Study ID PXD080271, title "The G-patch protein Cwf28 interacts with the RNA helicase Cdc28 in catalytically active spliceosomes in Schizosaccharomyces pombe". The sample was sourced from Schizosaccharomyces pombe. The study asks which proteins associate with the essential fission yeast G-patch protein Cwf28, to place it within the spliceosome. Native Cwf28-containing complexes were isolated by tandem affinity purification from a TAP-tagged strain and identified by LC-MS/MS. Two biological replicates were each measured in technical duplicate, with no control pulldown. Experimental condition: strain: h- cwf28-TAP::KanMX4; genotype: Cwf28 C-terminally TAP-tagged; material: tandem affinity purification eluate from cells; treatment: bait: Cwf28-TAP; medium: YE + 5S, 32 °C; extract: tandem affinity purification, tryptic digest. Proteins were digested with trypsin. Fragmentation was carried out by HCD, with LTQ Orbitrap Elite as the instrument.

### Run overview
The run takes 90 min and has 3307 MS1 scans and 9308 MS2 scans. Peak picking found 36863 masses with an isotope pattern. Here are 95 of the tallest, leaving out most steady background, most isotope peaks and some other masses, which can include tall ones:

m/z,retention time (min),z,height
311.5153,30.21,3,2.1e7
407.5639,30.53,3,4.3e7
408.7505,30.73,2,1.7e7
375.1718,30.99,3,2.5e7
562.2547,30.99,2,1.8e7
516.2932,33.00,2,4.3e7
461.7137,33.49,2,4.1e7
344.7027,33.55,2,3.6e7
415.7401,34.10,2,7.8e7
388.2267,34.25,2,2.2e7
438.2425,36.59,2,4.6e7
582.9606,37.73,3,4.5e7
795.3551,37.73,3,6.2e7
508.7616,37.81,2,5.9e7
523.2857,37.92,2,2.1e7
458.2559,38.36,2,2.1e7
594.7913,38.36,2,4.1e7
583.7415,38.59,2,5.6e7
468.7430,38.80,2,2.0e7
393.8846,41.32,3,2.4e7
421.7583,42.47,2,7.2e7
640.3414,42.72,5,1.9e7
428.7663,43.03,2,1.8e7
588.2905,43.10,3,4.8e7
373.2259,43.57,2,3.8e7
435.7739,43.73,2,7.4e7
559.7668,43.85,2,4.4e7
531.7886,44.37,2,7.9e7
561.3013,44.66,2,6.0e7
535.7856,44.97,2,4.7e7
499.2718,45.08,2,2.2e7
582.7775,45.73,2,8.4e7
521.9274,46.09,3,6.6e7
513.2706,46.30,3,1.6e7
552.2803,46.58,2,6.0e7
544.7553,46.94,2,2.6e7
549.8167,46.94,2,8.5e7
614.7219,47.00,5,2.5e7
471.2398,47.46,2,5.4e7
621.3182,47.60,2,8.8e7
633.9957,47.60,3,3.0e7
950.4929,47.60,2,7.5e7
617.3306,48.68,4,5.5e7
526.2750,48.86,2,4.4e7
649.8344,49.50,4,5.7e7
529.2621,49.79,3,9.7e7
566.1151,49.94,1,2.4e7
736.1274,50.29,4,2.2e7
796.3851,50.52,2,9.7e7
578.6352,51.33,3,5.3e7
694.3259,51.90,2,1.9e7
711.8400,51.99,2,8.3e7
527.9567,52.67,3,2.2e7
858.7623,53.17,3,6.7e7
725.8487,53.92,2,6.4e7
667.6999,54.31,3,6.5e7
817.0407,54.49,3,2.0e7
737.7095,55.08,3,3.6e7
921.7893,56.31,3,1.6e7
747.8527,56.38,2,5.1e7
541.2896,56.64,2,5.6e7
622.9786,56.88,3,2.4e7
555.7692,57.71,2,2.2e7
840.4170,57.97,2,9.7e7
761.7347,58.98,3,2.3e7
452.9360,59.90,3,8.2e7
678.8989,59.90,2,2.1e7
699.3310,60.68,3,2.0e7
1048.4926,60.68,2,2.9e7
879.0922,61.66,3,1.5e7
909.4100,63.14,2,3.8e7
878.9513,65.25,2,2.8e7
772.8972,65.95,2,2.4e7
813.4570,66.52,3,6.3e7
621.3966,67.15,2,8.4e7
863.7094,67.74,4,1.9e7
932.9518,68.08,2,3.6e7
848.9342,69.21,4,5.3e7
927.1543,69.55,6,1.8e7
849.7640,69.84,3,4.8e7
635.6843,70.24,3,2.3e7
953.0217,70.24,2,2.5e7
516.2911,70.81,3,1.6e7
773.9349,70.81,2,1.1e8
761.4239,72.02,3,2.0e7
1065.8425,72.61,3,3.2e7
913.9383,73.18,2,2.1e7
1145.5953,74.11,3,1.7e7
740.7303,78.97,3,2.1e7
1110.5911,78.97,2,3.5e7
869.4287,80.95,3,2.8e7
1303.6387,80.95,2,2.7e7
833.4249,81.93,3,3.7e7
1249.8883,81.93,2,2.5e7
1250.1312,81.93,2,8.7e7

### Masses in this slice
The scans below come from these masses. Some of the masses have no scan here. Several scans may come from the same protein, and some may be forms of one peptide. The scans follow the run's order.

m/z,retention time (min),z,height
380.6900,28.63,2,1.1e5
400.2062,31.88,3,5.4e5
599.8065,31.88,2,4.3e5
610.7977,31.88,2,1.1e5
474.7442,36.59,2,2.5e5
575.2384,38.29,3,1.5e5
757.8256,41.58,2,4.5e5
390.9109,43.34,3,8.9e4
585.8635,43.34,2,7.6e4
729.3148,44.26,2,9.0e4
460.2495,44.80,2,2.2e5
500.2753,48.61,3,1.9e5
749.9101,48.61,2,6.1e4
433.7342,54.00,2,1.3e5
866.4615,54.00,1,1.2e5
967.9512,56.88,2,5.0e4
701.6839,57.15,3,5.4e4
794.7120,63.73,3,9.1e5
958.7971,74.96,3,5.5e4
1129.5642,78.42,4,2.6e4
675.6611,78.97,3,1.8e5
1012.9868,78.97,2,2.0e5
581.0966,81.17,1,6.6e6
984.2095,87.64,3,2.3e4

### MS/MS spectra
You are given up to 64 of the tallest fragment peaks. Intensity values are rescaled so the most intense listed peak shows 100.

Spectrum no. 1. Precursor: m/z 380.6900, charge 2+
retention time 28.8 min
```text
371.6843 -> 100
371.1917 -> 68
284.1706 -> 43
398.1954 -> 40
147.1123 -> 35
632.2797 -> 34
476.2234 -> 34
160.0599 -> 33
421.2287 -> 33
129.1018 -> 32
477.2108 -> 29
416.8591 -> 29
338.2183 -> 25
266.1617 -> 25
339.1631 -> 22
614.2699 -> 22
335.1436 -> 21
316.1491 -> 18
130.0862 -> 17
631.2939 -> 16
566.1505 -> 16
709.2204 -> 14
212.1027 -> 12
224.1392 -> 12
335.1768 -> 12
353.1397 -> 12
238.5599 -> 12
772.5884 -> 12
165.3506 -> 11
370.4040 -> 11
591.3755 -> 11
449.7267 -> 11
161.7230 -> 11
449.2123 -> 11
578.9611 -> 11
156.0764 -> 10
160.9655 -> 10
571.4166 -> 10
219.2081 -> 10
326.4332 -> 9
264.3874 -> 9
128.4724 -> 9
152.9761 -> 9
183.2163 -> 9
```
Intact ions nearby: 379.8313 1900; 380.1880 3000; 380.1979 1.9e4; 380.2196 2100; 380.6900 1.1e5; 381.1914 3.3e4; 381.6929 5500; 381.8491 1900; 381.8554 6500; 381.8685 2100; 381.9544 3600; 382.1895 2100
Peptide call: unassigned

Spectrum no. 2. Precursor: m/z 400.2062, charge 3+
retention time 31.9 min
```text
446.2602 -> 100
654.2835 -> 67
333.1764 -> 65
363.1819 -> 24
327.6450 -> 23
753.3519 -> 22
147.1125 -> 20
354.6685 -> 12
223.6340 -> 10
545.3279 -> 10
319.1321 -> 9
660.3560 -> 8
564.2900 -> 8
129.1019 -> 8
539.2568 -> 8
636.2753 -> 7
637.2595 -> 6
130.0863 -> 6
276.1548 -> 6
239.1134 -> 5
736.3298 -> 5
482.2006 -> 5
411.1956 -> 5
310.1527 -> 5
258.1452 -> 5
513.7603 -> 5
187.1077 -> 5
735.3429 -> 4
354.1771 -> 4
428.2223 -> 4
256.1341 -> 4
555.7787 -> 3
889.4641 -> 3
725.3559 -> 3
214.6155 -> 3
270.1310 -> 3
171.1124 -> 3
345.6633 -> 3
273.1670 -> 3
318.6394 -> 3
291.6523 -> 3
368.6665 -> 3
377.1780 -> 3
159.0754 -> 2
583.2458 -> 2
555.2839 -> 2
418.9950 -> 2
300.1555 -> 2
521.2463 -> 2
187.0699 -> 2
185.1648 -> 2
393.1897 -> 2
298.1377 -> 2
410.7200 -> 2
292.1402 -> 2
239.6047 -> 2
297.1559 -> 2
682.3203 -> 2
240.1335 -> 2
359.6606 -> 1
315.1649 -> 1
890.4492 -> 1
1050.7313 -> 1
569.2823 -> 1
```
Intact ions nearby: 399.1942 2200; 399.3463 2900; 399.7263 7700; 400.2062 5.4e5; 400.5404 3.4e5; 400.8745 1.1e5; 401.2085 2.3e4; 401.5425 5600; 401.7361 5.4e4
Peptide call: ATHTQDVLGEK - 0.99
Annotated peaks: 129.1019 = y1-H2O; 130.0863 = y1-NH3; 147.1125 = y1; 159.0754 = internal GE-CO; 171.1124 = internal LG; 187.0699 = internal GE; 223.6340 = y4^2; 239.1134 = internal TH; 258.1452 = y2-H2O; 270.1310 = b5^2; 273.1670 = y5^2; 276.1548 = y2; 292.1402 = b3-H2O; 297.1559 = y8^3; 300.1555 = internal LGE; 310.1527 = b3; 315.1649 = y3-H2O; 318.6394 = b6-H2O^2; 319.1321 = b6-NH3^2; 327.6450 = b6^2; 333.1764 = y3; 368.6665 = b7-NH3^2; 377.1780 = b7^2; 393.1897 = b4-H2O; 411.1956 = b4; 446.2602 = y4; 482.2006 = internal HTQD; 513.7603 = y9^2; 521.2463 = b5-H2O; 539.2568 = b5; 545.3279 = y5; 555.2839 = y10-H2O^2; 555.7787 = y10-NH3^2; 564.2900 = y10^2; 636.2753 = b6-H2O; 637.2595 = b6-NH3; 654.2835 = b6; 660.3560 = y6; 725.3559 = a7; 735.3429 = b7-H2O; 736.3298 = b7-NH3; 753.3519 = b7; 889.4641 = y8

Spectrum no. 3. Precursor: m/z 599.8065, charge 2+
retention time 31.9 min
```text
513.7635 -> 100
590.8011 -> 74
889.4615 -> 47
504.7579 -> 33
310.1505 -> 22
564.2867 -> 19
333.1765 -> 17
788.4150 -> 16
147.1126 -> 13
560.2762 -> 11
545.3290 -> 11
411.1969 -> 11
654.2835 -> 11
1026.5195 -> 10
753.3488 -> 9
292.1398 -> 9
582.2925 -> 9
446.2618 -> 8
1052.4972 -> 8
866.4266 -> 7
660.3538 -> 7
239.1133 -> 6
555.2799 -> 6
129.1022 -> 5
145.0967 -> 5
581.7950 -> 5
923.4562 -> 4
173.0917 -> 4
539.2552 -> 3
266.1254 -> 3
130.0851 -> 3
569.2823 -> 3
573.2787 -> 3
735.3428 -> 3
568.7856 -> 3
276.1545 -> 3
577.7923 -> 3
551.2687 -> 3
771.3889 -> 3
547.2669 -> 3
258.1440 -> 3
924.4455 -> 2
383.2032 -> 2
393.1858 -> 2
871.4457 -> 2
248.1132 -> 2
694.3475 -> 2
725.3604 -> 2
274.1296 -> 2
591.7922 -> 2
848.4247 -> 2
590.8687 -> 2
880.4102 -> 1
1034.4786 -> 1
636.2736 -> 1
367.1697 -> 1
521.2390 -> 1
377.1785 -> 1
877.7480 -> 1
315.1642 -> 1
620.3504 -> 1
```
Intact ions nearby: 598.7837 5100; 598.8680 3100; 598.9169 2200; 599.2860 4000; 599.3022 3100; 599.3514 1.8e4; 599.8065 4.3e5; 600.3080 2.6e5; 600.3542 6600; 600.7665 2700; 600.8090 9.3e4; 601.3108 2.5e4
The same neutral mass as scan 2, at another charge and at about the same time. The peaks in common include scan 2's y2, y3, y4, y5, y6, y8, y9^2 and y10^2.
Peptide call: ATHTQDVLGEK - 0.99
Annotated peaks: 129.1022 = y1-H2O; 130.0851 = y1-NH3; 145.0967 = a2; 147.1126 = y1; 173.0917 = b2; 239.1133 = internal TH; 258.1440 = y2-H2O; 276.1545 = y2; 292.1398 = b3-H2O; 310.1505 = b3; 315.1642 = y3-H2O; 333.1765 = y3; 367.1697 = internal HTQ; 377.1785 = b7^2; 383.2032 = a4; 393.1858 = b4-H2O; 411.1969 = b4; 446.2618 = y4; 504.7579 = y9-H2O^2; 513.7635 = y9^2; 539.2552 = b5; 545.3290 = y5; 555.2799 = y10-H2O^2; 564.2867 = y10^2; 590.8011 = precursor-H2O^2; 636.2736 = b6-H2O; 654.2835 = b6; 660.3538 = y6; 725.3604 = a7; 735.3428 = b7-H2O; 753.3488 = b7; 771.3889 = y7-NH3; 788.4150 = y7; 848.4247 = b8-H2O; 866.4266 = b8; 871.4457 = y8-H2O; 889.4615 = y8; 923.4562 = b9; 1026.5195 = y9; 1034.4786 = b10-H2O; 1052.4972 = b10

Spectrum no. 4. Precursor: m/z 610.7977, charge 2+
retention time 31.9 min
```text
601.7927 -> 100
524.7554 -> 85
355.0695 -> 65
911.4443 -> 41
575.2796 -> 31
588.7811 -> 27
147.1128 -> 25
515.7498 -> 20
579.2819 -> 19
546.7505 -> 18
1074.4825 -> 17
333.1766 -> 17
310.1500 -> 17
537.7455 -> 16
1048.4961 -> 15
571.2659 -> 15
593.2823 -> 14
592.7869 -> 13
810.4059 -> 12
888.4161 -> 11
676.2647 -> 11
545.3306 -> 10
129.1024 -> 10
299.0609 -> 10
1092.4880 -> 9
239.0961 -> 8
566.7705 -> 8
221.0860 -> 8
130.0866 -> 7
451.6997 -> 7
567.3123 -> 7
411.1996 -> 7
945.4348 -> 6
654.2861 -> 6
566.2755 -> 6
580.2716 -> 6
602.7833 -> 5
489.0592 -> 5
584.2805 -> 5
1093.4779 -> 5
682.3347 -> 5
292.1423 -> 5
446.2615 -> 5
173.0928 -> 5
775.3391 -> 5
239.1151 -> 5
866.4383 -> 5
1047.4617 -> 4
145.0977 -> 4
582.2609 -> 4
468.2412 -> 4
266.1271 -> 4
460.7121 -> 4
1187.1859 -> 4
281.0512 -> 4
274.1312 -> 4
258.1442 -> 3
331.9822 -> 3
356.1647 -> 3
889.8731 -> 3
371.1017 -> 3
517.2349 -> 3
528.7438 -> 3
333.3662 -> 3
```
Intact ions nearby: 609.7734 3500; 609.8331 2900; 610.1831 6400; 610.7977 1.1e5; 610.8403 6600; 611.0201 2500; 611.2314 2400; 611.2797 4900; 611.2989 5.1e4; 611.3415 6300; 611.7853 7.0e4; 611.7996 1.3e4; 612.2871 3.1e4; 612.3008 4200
Relative to scan 3, the neutral mass is about 21.98 Da heavier. Shared peaks include that scan's b2, b3, b4, y1, y3, y4 and y5. Shifted by that mass: that scan's b6 to 676.2647, b7 to 775.3391, b8 to 888.4161, b9 to 945.4348, b10 to 1074.4825.
Peptide call: ATHTQDVLGEK plus a sodium ion in place of a proton (+21.982 Da), site not determined - 0.90
Annotated peaks: 129.1024 = y1-H2O; 130.0866 = y1-NH3; 145.0977 = a2; 147.1128 = y1; 173.0928 = b2; 239.1151 = internal TH; 258.1442 = y2-H2O; 292.1423 = b3-H2O; 310.1500 = b3; 333.1766 = y3; 411.1996 = b4; 446.2615 = y4; 515.7498 = y9-H2O^2; 524.7554 = y9^2; 528.7438 = b10-H2O^2; 537.7455 = b10^2; 545.3306 = y5; 566.2755 = y10-H2O^2; 566.7705 = y10-NH3^2; 575.2796 = y10^2; 601.7927 = precursor-H2O^2; 676.2647 = b6; 682.3347 = y6; 775.3391 = b7; 810.4059 = y7; 888.4161 = b8; 911.4443 = y8; 945.4348 = b9; 1048.4961 = y9; 1074.4825 = b10

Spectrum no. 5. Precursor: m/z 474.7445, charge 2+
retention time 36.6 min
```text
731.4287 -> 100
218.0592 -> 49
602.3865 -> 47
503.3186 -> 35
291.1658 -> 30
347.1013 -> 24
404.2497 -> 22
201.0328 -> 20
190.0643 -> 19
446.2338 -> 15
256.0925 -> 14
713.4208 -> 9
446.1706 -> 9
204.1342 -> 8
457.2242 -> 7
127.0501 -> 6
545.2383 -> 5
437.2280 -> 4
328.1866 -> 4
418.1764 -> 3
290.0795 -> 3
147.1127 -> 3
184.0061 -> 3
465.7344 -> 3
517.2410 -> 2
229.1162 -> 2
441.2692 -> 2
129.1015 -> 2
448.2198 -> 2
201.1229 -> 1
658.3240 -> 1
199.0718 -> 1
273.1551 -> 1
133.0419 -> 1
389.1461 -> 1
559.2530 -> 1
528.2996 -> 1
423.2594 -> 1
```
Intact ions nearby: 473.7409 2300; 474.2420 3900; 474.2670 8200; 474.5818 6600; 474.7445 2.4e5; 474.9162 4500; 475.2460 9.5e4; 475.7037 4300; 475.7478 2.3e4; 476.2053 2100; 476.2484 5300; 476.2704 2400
Peptide call: GC[+57.0215]EVVISGK - 0.99
Annotated peaks: 129.1015 = y1-H2O; 133.0419 = imm. C(cam); 147.1127 = y1; 190.0643 = a2; 201.1229 = internal IS; 204.1342 = y2; 218.0592 = b2; 229.1162 = internal EV; 273.1551 = y3-H2O; 290.0795 = internal C[+57.0215]E; 291.1658 = y3; 328.1866 = internal EVV; 347.1013 = b3; 389.1461 = internal C[+57.0215]EV; 404.2497 = y4; 418.1764 = a4; 437.2280 = y8-H2O^2; 441.2692 = internal EVVI; 446.1706 = b4; 446.2338 = y8^2; 465.7344 = precursor-H2O^2; 503.3186 = y5; 517.2410 = a5; 545.2383 = b5; 602.3865 = y6; 658.3240 = b6; 713.4208 = y7-H2O; 731.4287 = y7

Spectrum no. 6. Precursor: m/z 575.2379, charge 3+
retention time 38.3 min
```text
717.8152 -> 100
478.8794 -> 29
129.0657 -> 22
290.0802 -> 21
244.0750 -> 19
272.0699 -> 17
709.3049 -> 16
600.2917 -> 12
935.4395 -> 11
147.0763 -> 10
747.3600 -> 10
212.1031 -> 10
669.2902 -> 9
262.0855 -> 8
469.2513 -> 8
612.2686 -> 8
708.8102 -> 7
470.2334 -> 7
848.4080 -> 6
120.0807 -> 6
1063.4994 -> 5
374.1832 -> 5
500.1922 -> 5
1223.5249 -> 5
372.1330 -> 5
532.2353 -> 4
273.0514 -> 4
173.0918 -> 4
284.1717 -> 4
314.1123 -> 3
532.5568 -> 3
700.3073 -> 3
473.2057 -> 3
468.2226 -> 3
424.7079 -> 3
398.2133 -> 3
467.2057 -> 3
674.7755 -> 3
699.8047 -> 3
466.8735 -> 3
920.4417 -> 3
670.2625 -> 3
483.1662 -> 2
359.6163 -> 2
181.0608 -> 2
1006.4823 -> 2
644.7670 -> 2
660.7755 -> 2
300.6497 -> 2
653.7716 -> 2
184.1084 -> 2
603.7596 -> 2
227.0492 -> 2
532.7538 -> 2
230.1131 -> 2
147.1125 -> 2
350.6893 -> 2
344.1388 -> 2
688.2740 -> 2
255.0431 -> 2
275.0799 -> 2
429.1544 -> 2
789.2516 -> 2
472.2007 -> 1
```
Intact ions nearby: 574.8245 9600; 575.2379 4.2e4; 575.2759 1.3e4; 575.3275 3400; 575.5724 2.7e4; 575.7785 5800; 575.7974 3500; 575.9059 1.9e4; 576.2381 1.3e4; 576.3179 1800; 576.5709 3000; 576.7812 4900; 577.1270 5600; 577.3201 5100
Peptide call: EC[+57.0215]PNC[+57.0215]GASTFMANHK - 0.99
Annotated peaks: 120.0807 = imm. F; 129.0657 = internal GA; 147.1125 = y1; 184.1084 = internal PN-CO; 212.1031 = internal PN; 262.0855 = a2; 272.0699 = b2-H2O; 275.0799 = internal NC[+57.0215]; 284.1717 = y2; 290.0802 = b2; 300.6497 = y5^2; 372.1330 = internal C[+57.0215]PN; 374.1832 = y6^2; 398.2133 = y3; 424.7079 = y7^2; 429.1544 = internal PNC[+57.0215]G; 468.2226 = y8^2; 469.2513 = y4; 478.8794 = y13^3; 483.1662 = b4-H2O; 500.1922 = internal PNC[+57.0215]GA; 600.2917 = y5; 603.7596 = y11-NH3^2; 612.2686 = y11^2; 660.7755 = y12-NH3^2; 669.2902 = y12^2; 708.8102 = y13-H2O^2; 709.3049 = y13-NH3^2; 717.8152 = y13^2; 747.3600 = y6; 848.4080 = y7; 935.4395 = y8; 1006.4823 = y9; 1063.4994 = y10; 1223.5249 = y11

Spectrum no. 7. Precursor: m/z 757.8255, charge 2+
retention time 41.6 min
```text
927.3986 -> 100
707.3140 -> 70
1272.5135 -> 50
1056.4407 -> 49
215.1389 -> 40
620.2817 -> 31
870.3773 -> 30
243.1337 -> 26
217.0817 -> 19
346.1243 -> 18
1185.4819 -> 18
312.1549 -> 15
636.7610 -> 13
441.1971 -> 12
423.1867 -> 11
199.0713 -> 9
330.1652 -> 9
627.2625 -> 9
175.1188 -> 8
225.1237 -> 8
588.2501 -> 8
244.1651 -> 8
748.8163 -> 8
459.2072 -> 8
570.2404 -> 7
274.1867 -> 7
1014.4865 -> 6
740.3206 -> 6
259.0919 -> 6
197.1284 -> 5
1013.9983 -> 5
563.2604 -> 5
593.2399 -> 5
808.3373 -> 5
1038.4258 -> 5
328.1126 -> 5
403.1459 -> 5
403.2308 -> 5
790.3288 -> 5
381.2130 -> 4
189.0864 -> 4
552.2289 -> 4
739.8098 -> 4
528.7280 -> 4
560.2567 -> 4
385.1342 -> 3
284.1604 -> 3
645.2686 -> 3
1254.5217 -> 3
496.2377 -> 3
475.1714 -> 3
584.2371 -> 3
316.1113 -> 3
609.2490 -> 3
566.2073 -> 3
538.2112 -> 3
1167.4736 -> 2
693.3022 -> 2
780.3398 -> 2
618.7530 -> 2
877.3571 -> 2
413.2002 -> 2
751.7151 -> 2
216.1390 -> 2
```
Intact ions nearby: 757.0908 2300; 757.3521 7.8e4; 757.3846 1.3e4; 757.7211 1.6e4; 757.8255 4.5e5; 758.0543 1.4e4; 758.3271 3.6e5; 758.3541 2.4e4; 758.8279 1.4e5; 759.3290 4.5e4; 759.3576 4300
Peptide call: ELSEEGYSGC[+57.0215]EVR - 0.99
Annotated peaks: 175.1188 = y1; 189.0864 = internal SE-CO; 199.0713 = internal SE-H2O; 215.1389 = a2; 217.0817 = internal SE; 225.1237 = b2-H2O; 243.1337 = b2; 259.0919 = internal EE; 274.1867 = y2; 312.1549 = b3-H2O; 316.1113 = internal EEG; 328.1126 = internal SEE-H2O; 330.1652 = b3; 346.1243 = internal SEE; 403.1459 = internal SEEG; 403.2308 = y3; 441.1971 = b4-H2O; 459.2072 = b4; 528.7280 = y9^2; 560.2567 = a5; 563.2604 = y4; 570.2404 = b5-H2O; 584.2371 = y10-H2O^2; 588.2501 = b5; 593.2399 = y10^2; 620.2817 = y5; 627.2625 = b6-H2O; 636.7610 = y11^2; 645.2686 = b6; 693.3022 = y12^2; 707.3140 = y6; 748.8163 = precursor-H2O^2; 780.3398 = a7; 790.3288 = b7-H2O; 808.3373 = b7; 870.3773 = y7; 877.3571 = b8-H2O; 927.3986 = y8; 1038.4258 = y9-H2O; 1056.4407 = y9; 1167.4736 = y10-H2O; 1185.4819 = y10; 1272.5135 = y11

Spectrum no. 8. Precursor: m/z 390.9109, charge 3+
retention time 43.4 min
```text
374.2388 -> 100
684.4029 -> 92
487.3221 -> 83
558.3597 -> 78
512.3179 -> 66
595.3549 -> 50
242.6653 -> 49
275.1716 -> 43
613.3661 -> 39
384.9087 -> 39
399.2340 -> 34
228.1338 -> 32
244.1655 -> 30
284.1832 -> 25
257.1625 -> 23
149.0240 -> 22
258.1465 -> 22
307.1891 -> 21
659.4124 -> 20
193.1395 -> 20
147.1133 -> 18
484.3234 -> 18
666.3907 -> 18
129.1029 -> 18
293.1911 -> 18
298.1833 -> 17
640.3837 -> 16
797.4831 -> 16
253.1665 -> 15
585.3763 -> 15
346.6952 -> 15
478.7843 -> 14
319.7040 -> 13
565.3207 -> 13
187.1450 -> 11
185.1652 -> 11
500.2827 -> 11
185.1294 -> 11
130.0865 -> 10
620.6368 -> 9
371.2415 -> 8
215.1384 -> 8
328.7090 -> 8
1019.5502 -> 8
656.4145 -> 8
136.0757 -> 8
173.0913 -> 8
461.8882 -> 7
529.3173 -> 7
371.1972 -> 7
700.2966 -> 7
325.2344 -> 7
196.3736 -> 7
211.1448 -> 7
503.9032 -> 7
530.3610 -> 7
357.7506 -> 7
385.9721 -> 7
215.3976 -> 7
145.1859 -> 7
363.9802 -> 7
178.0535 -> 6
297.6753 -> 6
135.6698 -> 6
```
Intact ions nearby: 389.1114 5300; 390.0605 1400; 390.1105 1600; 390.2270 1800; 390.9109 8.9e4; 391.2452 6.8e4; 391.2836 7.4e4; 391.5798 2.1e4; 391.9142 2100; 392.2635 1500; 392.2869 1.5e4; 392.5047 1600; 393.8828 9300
Peptide call: IRELTALVQK - 0.99
Annotated peaks: 129.1029 = y1-H2O; 130.0865 = y1-NH3; 147.1133 = y1; 173.0913 = internal TA; 185.1294 = internal AL; 187.1450 = internal LT-CO; 215.1384 = internal LT; 228.1338 = internal VQ; 244.1655 = y4^2; 253.1665 = b2-NH3; 257.1625 = y2-H2O; 258.1465 = y2-NH3; 275.1716 = y2; 298.1833 = b5-H2O^2; 307.1891 = b5^2; 371.2415 = a3; 374.2388 = y3; 384.9087 = precursor-H2O^3; 399.2340 = b3; 484.3234 = a4; 487.3221 = y4; 500.2827 = internal RELT; 512.3179 = b4; 529.3173 = y9^2; 558.3597 = y5; 595.3549 = b5-H2O; 613.3661 = b5; 659.4124 = y6; 666.3907 = b6-H2O; 684.4029 = b6; 797.4831 = b7

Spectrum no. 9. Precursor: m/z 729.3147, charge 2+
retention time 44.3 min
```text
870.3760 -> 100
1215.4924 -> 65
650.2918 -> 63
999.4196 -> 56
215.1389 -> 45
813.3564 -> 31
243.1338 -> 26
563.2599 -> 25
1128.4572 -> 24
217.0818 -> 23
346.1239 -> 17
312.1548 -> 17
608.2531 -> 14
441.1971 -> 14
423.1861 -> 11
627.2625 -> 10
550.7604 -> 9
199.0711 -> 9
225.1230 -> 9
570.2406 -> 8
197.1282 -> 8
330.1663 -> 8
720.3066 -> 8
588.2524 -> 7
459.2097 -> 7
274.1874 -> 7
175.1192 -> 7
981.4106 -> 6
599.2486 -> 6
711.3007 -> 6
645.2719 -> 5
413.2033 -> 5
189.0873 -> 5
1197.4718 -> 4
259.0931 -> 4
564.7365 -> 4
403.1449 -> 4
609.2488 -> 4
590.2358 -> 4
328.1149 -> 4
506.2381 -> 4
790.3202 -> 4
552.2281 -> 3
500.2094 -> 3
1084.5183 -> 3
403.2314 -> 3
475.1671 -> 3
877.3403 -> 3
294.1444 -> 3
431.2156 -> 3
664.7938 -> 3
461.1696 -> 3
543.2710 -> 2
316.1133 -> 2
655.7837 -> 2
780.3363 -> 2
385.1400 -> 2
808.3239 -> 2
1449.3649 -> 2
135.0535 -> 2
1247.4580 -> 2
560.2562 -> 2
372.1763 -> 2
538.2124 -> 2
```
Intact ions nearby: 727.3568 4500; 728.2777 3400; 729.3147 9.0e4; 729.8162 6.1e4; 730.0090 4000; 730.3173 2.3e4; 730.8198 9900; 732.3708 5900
Relative to scan 7, the neutral mass is about 57.02 Da lighter. Shared peaks include scan 7's b2, b3, b4, b5, b6, y1, y2 and y3. Moved by the same mass: that scan's y4 to 506.2381, y5 to 563.2599, y6 to 650.2918, y7 to 813.3564, y8 to 870.3760.
Peptide call: ELSEEGYSGCEVR - 0.99
Annotated peaks: 175.1192 = y1; 189.0873 = internal SE-CO; 199.0711 = internal SE-H2O; 215.1389 = a2; 217.0818 = internal SE; 225.1230 = b2-H2O; 243.1338 = b2; 259.0931 = internal EE; 274.1874 = y2; 312.1548 = b3-H2O; 316.1133 = internal EEG; 328.1149 = internal SEE-H2O; 330.1663 = b3; 346.1239 = internal SEE; 403.1449 = internal SEEG; 403.2314 = y3; 431.2156 = a4; 441.1971 = b4-H2O; 459.2097 = b4; 500.2094 = y9^2; 506.2381 = y4; 560.2562 = a5; 563.2599 = y5; 564.7365 = y10^2; 570.2406 = b5-H2O; 588.2524 = b5; 599.2486 = y11-H2O^2; 608.2531 = y11^2; 627.2625 = b6-H2O; 645.2719 = b6; 650.2918 = y6; 655.7837 = y12-H2O^2; 664.7938 = y12^2; 720.3066 = precursor-H2O^2; 790.3202 = b7-H2O; 813.3564 = y7; 870.3760 = y8; 981.4106 = y9-H2O; 999.4196 = y9; 1128.4572 = y10; 1197.4718 = y11-H2O; 1215.4924 = y11

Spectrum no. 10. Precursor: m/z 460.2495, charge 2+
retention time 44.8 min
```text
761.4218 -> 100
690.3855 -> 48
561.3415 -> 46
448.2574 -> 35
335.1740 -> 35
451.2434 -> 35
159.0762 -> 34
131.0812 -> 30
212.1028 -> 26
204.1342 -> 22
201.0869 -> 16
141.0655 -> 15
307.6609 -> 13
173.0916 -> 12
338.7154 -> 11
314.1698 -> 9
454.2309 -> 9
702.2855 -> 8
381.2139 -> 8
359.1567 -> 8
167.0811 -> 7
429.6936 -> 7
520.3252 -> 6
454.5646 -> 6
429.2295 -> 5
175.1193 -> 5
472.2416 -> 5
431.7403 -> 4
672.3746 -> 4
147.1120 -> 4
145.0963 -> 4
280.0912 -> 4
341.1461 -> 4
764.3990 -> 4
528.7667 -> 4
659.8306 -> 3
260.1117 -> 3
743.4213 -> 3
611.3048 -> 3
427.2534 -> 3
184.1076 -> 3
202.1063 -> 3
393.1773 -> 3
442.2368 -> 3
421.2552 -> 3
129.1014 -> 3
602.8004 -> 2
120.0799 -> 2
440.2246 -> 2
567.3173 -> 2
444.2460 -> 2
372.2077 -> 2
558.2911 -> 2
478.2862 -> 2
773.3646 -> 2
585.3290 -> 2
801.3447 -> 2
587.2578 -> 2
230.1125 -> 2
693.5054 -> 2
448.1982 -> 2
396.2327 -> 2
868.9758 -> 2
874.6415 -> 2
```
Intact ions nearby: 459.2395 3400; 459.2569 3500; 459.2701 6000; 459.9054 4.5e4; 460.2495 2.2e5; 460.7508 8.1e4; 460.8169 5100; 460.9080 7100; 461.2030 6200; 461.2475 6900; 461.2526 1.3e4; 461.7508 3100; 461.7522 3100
Peptide call: GTAELIMGK - 0.99
Annotated peaks: 129.1014 = y1-H2O; 131.0812 = a2; 141.0655 = b2-H2O; 145.0963 = internal TA-CO; 147.1120 = y1; 159.0762 = b2; 173.0916 = internal TA; 201.0869 = internal AE; 204.1342 = y2; 212.1028 = b3-H2O; 230.1125 = b3; 314.1698 = internal AEL; 335.1740 = y3; 341.1461 = b4-H2O; 359.1567 = b4; 372.2077 = y7-H2O^2; 381.2139 = y7^2; 427.2534 = internal AELI; 431.7403 = y8^2; 444.2460 = a5; 448.2574 = y4; 451.2434 = precursor-H2O^2; 454.2309 = b5-H2O; 472.2416 = b5; 561.3415 = y5; 567.3173 = b6-H2O; 585.3290 = b6; 672.3746 = y6-H2O; 690.3855 = y6; 761.4218 = y7

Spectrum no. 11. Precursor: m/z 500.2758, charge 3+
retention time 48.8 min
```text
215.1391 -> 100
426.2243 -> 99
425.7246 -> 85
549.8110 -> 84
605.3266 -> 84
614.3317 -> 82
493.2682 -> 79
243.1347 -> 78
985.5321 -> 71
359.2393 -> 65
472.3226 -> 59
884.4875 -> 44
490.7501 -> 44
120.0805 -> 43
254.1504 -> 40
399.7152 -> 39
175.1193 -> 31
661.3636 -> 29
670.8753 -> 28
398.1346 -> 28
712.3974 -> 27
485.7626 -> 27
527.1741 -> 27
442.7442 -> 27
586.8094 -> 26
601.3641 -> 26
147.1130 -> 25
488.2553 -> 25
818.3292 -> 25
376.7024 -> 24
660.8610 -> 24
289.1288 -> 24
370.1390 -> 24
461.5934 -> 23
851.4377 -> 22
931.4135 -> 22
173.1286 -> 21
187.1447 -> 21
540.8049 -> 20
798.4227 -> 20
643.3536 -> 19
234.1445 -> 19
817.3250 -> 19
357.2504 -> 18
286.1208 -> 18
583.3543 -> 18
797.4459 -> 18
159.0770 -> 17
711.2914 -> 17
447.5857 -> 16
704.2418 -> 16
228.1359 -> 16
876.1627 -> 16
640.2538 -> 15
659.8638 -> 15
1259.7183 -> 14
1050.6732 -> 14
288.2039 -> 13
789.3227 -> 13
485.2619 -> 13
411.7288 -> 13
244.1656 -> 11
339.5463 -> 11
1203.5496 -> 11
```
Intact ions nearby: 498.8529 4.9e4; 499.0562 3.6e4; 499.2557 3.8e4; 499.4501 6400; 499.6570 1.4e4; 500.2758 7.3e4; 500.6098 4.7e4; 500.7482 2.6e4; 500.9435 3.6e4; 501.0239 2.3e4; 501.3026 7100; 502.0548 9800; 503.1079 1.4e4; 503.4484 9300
Peptide call: GTIEITSDVHLVSK - 0.99
Annotated peaks: 147.1130 = y1; 159.0770 = b2; 215.1391 = y4-NH3^2; 234.1445 = y2; 244.1656 = a3; 254.1504 = b3-H2O; 442.7442 = y8^2; 447.5857 = y12^3; 493.2682 = y9^2; 540.8049 = y10-H2O^2; 549.8110 = y10^2; 583.3543 = y5; 605.3266 = y11-H2O^2; 614.3317 = y11^2; 670.8753 = y12^2; 712.3974 = y13-H2O^2; 797.4459 = y7; 884.4875 = y8; 985.5321 = y9

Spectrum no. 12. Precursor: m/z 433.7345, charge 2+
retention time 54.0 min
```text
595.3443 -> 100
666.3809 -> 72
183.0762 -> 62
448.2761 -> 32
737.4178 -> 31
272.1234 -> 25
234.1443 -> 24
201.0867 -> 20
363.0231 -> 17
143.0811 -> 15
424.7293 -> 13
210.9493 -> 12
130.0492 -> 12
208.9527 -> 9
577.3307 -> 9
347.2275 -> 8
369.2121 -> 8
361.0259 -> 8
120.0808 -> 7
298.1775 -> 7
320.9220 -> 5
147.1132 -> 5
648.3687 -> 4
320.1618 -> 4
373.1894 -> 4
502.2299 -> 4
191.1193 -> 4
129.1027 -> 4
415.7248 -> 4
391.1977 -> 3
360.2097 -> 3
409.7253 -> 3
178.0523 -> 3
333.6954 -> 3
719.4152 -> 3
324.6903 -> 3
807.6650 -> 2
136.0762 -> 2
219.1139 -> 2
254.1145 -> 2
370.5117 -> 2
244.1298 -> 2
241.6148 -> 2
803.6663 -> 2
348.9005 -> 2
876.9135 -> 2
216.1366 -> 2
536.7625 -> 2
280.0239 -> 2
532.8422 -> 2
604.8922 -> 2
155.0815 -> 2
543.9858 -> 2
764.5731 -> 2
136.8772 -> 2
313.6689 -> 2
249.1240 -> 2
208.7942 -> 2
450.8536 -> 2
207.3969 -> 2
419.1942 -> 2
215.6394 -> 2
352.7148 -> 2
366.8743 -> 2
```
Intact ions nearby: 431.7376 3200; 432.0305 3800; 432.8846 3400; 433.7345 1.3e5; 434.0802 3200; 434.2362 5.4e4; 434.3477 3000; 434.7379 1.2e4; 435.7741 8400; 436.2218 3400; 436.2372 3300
Peptide call: [+42.0106]-SAAFTISK - 0.99
Annotated peaks: 120.0808 = imm. F; 129.1027 = y1-H2O; 130.0492 = b1; 143.0811 = internal AA; 147.1132 = y1; 183.0762 = b2-H2O; 191.1193 = internal AF-CO; 201.0867 = b2; 215.6394 = y4-H2O^2; 216.1366 = y2-H2O; 219.1139 = internal AF; 234.1443 = y2; 244.1298 = a3; 249.1240 = internal FT; 254.1145 = b3-H2O; 272.1234 = b3; 298.1775 = y5^2; 320.1618 = internal AFT; 324.6903 = y6-H2O^2; 333.6954 = y6^2; 347.2275 = y3; 360.2097 = y7-H2O^2; 369.2121 = y7^2; 391.1977 = a4; 419.1942 = b4; 424.7293 = precursor-H2O^2; 448.2761 = y4; 502.2299 = b5-H2O; 577.3307 = y5-H2O; 595.3443 = y5; 648.3687 = y6-H2O; 666.3809 = y6; 737.4178 = y7

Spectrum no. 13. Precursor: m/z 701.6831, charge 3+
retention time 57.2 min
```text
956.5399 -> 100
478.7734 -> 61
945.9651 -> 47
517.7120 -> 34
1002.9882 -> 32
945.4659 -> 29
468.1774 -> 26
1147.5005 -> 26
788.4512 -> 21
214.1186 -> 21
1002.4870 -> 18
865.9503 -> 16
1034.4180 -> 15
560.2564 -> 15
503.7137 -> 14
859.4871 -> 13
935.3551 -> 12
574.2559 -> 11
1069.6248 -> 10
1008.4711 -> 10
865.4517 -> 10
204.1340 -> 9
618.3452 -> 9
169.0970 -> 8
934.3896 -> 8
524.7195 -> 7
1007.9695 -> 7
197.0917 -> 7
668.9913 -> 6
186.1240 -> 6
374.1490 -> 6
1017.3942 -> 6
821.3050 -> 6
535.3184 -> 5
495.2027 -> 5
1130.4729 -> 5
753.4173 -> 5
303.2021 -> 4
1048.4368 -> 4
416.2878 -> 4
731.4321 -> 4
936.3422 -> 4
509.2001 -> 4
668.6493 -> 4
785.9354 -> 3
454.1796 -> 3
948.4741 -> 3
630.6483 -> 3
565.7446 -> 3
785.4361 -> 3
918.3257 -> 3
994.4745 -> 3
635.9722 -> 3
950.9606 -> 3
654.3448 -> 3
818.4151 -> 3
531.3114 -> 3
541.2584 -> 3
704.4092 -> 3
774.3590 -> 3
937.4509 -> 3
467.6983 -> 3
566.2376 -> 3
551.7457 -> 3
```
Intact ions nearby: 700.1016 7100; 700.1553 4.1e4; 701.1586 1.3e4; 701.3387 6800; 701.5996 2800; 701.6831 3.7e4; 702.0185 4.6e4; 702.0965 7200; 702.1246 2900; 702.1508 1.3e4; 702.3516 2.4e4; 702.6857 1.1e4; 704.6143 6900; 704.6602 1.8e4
Peptide call: VNC[+57.0215]C[+57.0215]YTHVLPAGLSDIVGK - 0.99
Annotated peaks: 169.0970 = internal PA; 186.1240 = a2; 197.0917 = b2-NH3; 204.1340 = y2; 214.1186 = b2; 303.2021 = y3; 374.1490 = b3; 416.2878 = y4; 468.1774 = b7^2; 478.7734 = y10^2; 509.2001 = b8-NH3^2; 517.7120 = b8^2; 531.3114 = y5; 535.3184 = y11^2; 541.2584 = internal PAGLSD; 565.7446 = b9-NH3^2; 574.2559 = b9^2; 618.3452 = y6; 630.6483 = y17^3; 731.4321 = y7; 785.4361 = y15^2; 785.9354 = y15^2 M+1; 788.4512 = y8; 859.4871 = y9; 865.4517 = y16^2; 865.9503 = y16^2 M+1; 918.3257 = b7-NH3; 935.3551 = b7; 945.4659 = y17^2; 945.9651 = y17^2 M+1; 956.5399 = y10; 1002.4870 = y18^2; 1002.9882 = y18^2 M+1; 1017.3942 = b8-NH3; 1034.4180 = b8; 1069.6248 = y11; 1130.4729 = b9-NH3; 1147.5005 = b9

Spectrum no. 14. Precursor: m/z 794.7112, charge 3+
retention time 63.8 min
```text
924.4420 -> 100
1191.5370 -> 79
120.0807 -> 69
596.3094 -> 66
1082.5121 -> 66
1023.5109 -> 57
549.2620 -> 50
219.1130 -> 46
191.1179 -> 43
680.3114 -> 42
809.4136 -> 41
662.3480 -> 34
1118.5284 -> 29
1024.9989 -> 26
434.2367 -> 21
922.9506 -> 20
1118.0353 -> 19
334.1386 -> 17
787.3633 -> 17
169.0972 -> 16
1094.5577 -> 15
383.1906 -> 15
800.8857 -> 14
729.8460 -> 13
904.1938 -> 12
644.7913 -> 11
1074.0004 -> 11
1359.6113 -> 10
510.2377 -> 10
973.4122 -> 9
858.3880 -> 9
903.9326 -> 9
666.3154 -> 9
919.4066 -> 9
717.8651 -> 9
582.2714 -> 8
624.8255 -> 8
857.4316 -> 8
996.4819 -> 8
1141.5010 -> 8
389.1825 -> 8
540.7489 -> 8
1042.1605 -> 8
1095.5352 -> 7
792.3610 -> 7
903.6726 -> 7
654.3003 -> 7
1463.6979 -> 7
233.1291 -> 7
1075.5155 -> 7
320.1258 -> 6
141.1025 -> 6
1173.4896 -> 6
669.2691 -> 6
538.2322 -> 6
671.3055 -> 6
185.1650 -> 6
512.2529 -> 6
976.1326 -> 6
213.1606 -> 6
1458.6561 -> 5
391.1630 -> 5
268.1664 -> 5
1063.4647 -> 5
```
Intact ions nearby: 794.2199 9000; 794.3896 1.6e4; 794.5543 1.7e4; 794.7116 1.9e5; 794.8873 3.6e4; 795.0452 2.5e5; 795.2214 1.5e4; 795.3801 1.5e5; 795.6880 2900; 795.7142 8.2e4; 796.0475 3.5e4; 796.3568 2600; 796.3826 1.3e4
Peptide call: FADGFMIHSGQPAVDFIDSATR - 0.99
Annotated peaks: 120.0807 = imm. F; 141.1025 = internal PA-CO; 169.0972 = internal PA; 191.1179 = a2; 219.1130 = b2; 268.1664 = internal PAV; 320.1258 = internal DGF; 334.1386 = b3; 383.1906 = internal PAVD; 391.1630 = b4; 434.2367 = y4; 510.2377 = a5; 512.2529 = y9^2; 538.2322 = b5; 549.2620 = y5; 596.3094 = y11^2; 644.7913 = b12^2; 662.3480 = y6; 669.2691 = b6; 671.3055 = b13-H2O^2; 680.3114 = b13^2; 729.8460 = b14^2; 787.3633 = b15^2; 800.8857 = y15^2; 809.4136 = y7; 857.4316 = y16^2; 919.4066 = b8; 922.9506 = y17^2; 924.4420 = y8; 996.4819 = y18^2; 1023.5109 = y9; 1024.9989 = y19^2; 1063.4647 = b10; 1074.0004 = y20-NH3^2; 1082.5121 = y20^2; 1094.5577 = y10; 1118.0353 = y21^2; 1118.5284 = y21^2 M+1; 1191.5370 = b11; 1359.6113 = b13; 1463.6979 = y14

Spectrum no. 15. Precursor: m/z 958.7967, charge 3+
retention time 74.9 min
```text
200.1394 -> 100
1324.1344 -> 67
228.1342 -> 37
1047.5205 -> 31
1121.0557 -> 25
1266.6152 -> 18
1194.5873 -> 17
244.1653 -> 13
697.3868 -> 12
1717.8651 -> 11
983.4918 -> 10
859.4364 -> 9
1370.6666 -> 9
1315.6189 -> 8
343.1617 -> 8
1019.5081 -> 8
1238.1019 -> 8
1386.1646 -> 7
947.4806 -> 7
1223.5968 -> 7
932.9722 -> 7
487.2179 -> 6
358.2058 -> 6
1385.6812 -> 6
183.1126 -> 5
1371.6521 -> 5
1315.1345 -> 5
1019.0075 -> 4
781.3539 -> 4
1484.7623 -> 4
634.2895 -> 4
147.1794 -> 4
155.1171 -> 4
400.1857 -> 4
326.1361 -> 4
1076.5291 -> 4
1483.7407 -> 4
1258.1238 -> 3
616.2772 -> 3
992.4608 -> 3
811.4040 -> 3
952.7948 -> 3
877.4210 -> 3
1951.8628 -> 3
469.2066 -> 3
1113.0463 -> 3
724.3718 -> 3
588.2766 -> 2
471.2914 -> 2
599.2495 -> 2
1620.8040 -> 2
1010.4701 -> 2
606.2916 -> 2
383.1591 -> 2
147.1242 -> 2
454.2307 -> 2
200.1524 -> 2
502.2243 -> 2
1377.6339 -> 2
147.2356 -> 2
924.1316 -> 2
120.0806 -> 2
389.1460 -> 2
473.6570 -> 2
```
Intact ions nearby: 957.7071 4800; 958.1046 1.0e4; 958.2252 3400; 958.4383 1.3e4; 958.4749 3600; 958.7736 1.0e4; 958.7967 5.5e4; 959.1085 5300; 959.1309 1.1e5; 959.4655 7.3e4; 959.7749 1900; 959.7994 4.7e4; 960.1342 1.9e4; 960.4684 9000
Peptide call: NIDGSFFGATFPHLFFESYPELNPK - 0.99
Annotated peaks: 120.0806 = imm. F; 200.1394 = a2; 228.1342 = b2; 244.1653 = y2; 326.1361 = b3-NH3; 343.1617 = b3; 358.2058 = y3; 383.1591 = b4-NH3; 400.1857 = b4; 454.2307 = internal PELN; 469.2066 = b5-H2O; 471.2914 = y4; 487.2179 = b5; 606.2916 = a6; 616.2772 = b6-H2O; 634.2895 = b6; 697.3868 = y6; 781.3539 = b7; 859.4364 = y14^2; 932.9722 = y15^2; 947.4806 = y8; 952.7948 = precursor-H2O^3; 983.4918 = y16^2; 992.4608 = b10-H2O; 1010.4701 = b10; 1019.0075 = y17^2; 1019.5081 = y17^2 M+1; 1047.5205 = y18^2; 1076.5291 = y9; 1121.0557 = y19^2; 1194.5873 = y20^2; 1223.5968 = y10; 1238.1019 = y21^2; 1258.1238 = y22-NH3^2; 1266.6152 = y22^2; 1315.1345 = y23-H2O^2; 1315.6189 = y23-NH3^2; 1324.1344 = y23^2; 1370.6666 = y11; 1371.6521 = y24-H2O^2; 1483.7407 = y12; 1620.8040 = y13; 1717.8651 = y14

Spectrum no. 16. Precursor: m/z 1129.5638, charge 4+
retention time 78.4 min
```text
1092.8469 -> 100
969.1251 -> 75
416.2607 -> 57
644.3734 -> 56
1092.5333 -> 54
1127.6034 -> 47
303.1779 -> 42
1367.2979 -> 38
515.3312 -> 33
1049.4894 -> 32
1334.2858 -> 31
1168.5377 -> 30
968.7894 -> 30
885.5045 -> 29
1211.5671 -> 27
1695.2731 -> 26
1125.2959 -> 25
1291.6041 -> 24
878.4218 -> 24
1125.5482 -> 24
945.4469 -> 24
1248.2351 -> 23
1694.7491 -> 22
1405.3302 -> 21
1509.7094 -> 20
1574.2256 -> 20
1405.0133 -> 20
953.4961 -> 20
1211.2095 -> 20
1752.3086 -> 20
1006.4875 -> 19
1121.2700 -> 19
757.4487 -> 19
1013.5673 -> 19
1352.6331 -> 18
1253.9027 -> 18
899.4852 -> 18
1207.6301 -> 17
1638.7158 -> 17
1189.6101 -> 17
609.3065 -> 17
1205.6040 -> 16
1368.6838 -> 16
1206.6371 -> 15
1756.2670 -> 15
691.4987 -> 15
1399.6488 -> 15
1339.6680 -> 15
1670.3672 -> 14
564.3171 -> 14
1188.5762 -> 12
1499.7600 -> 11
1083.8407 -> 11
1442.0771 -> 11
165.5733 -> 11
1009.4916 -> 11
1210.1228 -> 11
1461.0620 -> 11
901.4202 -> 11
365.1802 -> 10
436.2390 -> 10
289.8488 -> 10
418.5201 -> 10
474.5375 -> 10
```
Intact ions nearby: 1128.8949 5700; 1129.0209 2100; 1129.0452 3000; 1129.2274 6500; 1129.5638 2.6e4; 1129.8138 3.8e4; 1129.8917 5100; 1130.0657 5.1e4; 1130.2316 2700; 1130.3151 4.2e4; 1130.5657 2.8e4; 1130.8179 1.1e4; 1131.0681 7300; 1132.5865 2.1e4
Peptide call: [+42.0106]-ATLFHLIDVHGNEYQNVQDHSLQMALEELNQQIEVIQR - 0.90
Annotated peaks: 303.1779 = y2; 416.2607 = y3; 515.3312 = y4; 564.3171 = y9^2; 644.3734 = y5; 757.4487 = y6; 885.5045 = y7; 901.4202 = b23^3; 953.4961 = b8; 968.7894 = b25^3; 969.1251 = b25^3 M+1; 1006.4875 = b26^3; 1009.4916 = y25^3; 1013.5673 = y8; 1049.4894 = b27^3; 1092.5333 = b28^3; 1125.2959 = precursor-NH3^4; 1125.5482 = precursor-NH3^4 M+1; 1127.6034 = y9; 1188.5762 = y20-H2O^2; 1189.6101 = b10; 1334.2858 = b34^3; 1367.2979 = b35^3; 1405.0133 = b36^3

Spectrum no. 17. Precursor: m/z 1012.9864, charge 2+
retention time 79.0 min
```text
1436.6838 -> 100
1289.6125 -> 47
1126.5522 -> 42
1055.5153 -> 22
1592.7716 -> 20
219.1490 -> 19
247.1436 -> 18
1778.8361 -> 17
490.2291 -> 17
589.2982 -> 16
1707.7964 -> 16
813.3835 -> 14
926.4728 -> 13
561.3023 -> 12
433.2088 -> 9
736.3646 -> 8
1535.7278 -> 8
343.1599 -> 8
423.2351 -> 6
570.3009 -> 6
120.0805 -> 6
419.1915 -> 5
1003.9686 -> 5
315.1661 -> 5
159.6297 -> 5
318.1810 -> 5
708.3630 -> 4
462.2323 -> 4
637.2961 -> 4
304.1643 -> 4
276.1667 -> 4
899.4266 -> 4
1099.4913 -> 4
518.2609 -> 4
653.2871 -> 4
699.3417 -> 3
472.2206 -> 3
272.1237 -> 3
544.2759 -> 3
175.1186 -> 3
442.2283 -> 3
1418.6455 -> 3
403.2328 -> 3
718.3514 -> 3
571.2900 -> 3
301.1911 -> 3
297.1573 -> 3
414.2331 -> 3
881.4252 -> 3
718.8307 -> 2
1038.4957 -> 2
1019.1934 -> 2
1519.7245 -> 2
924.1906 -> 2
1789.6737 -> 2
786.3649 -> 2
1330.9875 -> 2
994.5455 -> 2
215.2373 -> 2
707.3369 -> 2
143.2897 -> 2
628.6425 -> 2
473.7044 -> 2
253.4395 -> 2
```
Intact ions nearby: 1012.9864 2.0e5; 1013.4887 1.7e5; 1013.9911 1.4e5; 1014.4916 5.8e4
Peptide call: FVADGVFYAELNEFFTR - 0.99
Annotated peaks: 120.0805 = imm. F; 175.1186 = y1; 219.1490 = a2; 247.1436 = b2; 272.1237 = internal DGV; 276.1667 = y2; 304.1643 = internal GVF; 318.1810 = b3; 343.1599 = internal VADG; 419.1915 = internal DGVF; 423.2351 = y3; 433.2088 = b4; 462.2323 = a5; 472.2206 = b5-H2O; 490.2291 = b5; 561.3023 = a6; 570.3009 = y4; 571.2900 = b6-H2O; 589.2982 = b6; 699.3417 = y5; 718.3514 = b7-H2O; 736.3646 = b7; 813.3835 = y6; 881.4252 = b8-H2O; 899.4266 = b8; 926.4728 = y7; 1038.4957 = y8-NH3; 1055.5153 = y8; 1126.5522 = y9; 1289.6125 = y10; 1436.6838 = y11; 1592.7716 = y13; 1707.7964 = y14; 1778.8361 = y15

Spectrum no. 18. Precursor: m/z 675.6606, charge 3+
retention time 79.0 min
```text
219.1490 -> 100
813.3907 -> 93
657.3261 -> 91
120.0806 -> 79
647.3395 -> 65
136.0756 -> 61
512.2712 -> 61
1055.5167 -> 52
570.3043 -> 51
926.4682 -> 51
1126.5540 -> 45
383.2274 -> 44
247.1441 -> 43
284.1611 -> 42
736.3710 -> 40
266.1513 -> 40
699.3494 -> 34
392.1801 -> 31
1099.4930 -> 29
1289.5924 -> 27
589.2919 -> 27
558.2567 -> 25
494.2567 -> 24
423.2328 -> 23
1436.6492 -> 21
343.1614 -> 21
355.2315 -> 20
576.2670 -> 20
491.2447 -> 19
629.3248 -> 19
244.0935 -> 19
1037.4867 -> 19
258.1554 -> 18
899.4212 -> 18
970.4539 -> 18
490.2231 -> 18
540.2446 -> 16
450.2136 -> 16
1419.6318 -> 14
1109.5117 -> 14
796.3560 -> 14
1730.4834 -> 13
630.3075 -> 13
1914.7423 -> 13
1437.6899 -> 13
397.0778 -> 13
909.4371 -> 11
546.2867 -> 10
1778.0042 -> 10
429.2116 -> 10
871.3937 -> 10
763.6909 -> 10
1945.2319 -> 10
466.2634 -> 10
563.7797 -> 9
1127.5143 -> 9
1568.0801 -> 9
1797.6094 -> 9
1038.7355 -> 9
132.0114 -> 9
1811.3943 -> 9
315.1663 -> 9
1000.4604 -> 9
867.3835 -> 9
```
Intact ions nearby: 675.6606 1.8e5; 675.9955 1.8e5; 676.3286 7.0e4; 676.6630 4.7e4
Same neutral mass as scan 17, in a different charge state and at about the same time. The peaks in common include that scan's y3, y4, y5, y6, y7, y8, y9 and y10.
Peptide call: FVADGVFYAELNEFFTR - 0.99
Annotated peaks: 120.0806 = imm. F; 136.0756 = imm. Y; 219.1490 = a2; 244.0935 = internal NE; 247.1441 = b2; 258.1554 = y2-H2O; 343.1614 = internal VADG; 423.2328 = y3; 490.2231 = b5; 563.7797 = y9^2; 570.3043 = y4; 589.2919 = b6; 699.3494 = y5; 736.3710 = b7; 796.3560 = y6-NH3; 813.3907 = y6; 899.4212 = b8; 909.4371 = y7-NH3; 926.4682 = y7; 970.4539 = b9; 1037.4867 = y8-H2O; 1055.5167 = y8; 1099.4930 = b10; 1109.5117 = y9-NH3; 1126.5540 = y9; 1289.5924 = y10; 1419.6318 = y11-NH3; 1437.6899 = b13-H2O

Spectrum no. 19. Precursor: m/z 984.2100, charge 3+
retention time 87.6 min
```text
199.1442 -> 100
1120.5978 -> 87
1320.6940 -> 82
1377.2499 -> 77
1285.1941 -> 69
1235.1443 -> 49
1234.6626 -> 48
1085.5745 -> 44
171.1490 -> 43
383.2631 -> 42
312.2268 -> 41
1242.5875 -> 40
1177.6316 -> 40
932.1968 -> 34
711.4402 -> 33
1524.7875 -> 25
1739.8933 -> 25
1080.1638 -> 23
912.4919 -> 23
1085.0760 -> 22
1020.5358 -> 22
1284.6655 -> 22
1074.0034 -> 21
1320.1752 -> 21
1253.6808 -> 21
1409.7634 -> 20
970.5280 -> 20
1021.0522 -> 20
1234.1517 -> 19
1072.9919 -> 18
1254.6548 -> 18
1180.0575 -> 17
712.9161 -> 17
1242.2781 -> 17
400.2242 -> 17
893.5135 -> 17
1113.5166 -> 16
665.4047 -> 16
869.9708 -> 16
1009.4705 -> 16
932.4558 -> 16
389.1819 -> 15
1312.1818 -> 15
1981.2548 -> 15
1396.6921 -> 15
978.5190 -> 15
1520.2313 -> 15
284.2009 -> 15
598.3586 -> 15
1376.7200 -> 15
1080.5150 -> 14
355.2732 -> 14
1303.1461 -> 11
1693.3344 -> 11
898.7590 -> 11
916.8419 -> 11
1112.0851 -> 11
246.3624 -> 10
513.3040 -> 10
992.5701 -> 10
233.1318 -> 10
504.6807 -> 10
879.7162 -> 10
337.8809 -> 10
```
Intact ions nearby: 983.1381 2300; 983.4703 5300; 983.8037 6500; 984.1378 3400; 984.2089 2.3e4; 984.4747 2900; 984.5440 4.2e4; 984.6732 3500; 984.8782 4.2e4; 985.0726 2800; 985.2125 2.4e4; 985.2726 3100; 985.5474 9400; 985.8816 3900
Peptide call: no reliable match

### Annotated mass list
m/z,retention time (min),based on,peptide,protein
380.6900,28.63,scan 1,unknown,-
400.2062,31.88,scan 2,ATHTQDVLGEK,rps3
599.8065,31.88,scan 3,ATHTQDVLGEK,rps3
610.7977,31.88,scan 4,ATHTQDVLGEK with a sodium ion in place of a proton (+21.982 Da); the site is not settled,rps3
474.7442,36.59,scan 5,GC[+57.0215]EVVISGK,rps3
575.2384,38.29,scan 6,EC[+57.0215]PNC[+57.0215]GASTFMANHK,ubi3 (or a close relative)
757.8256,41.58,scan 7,ELSEEGYSGC[+57.0215]EVR,rps3
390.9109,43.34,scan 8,IRELTALVQK,rps3
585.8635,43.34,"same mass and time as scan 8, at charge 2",IRELTALVQK,rps3
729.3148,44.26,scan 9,ELSEEGYSGCEVR,rps3
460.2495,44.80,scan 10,GTAELIMGK,rpp0
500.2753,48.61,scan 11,GTIEITSDVHLVSK,rpp0
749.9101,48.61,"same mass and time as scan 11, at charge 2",GTIEITSDVHLVSK,rpp0
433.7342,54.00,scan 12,[+42.0106]-SAAFTISK,rps3
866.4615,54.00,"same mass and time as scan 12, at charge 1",[+42.0106]-SAAFTISK,rps3
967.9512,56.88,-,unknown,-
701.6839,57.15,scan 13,VNC[+57.0215]C[+57.0215]YTHVLPAGLSDIVGK,ckb2
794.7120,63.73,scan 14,FADGFMIHSGQPAVDFIDSATR,rps3
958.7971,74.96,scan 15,NIDGSFFGATFPHLFFESYPELNPK,ckb2
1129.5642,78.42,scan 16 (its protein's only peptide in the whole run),[+42.0106]-ATLFHLIDVHGNEYQNVQDHSLQMALEELNQQIEVIQR,slt1 (rests on one peptide)
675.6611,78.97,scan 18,FVADGVFYAELNEFFTR,rps3
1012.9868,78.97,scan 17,FVADGVFYAELNEFFTR,rps3
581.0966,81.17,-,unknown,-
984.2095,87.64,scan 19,unknown,-

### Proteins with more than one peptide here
- Scans 2, 3, 4, 5, 7, 8, 9, 12, 14, 17 and 18: 7 peptides of Small ribosomal subunit protein uS3 (rps3, O60128). These scans cover residues 2-9, 13-42, 54-64, 68-77, 135-143 and 154-175 of its 249 residues.
- Scans 10 and 11: 2 peptides of Large ribosomal subunit protein uL10 (rpp0, O74864). These scans cover residues 47-55 and 148-161 of its 312 residues.
- Scans 13 and 15: 2 peptides of Casein kinase II subunit beta-2 (ckb2, O94281). These scans cover residues 142-160 and 183-207 of its 254 residues.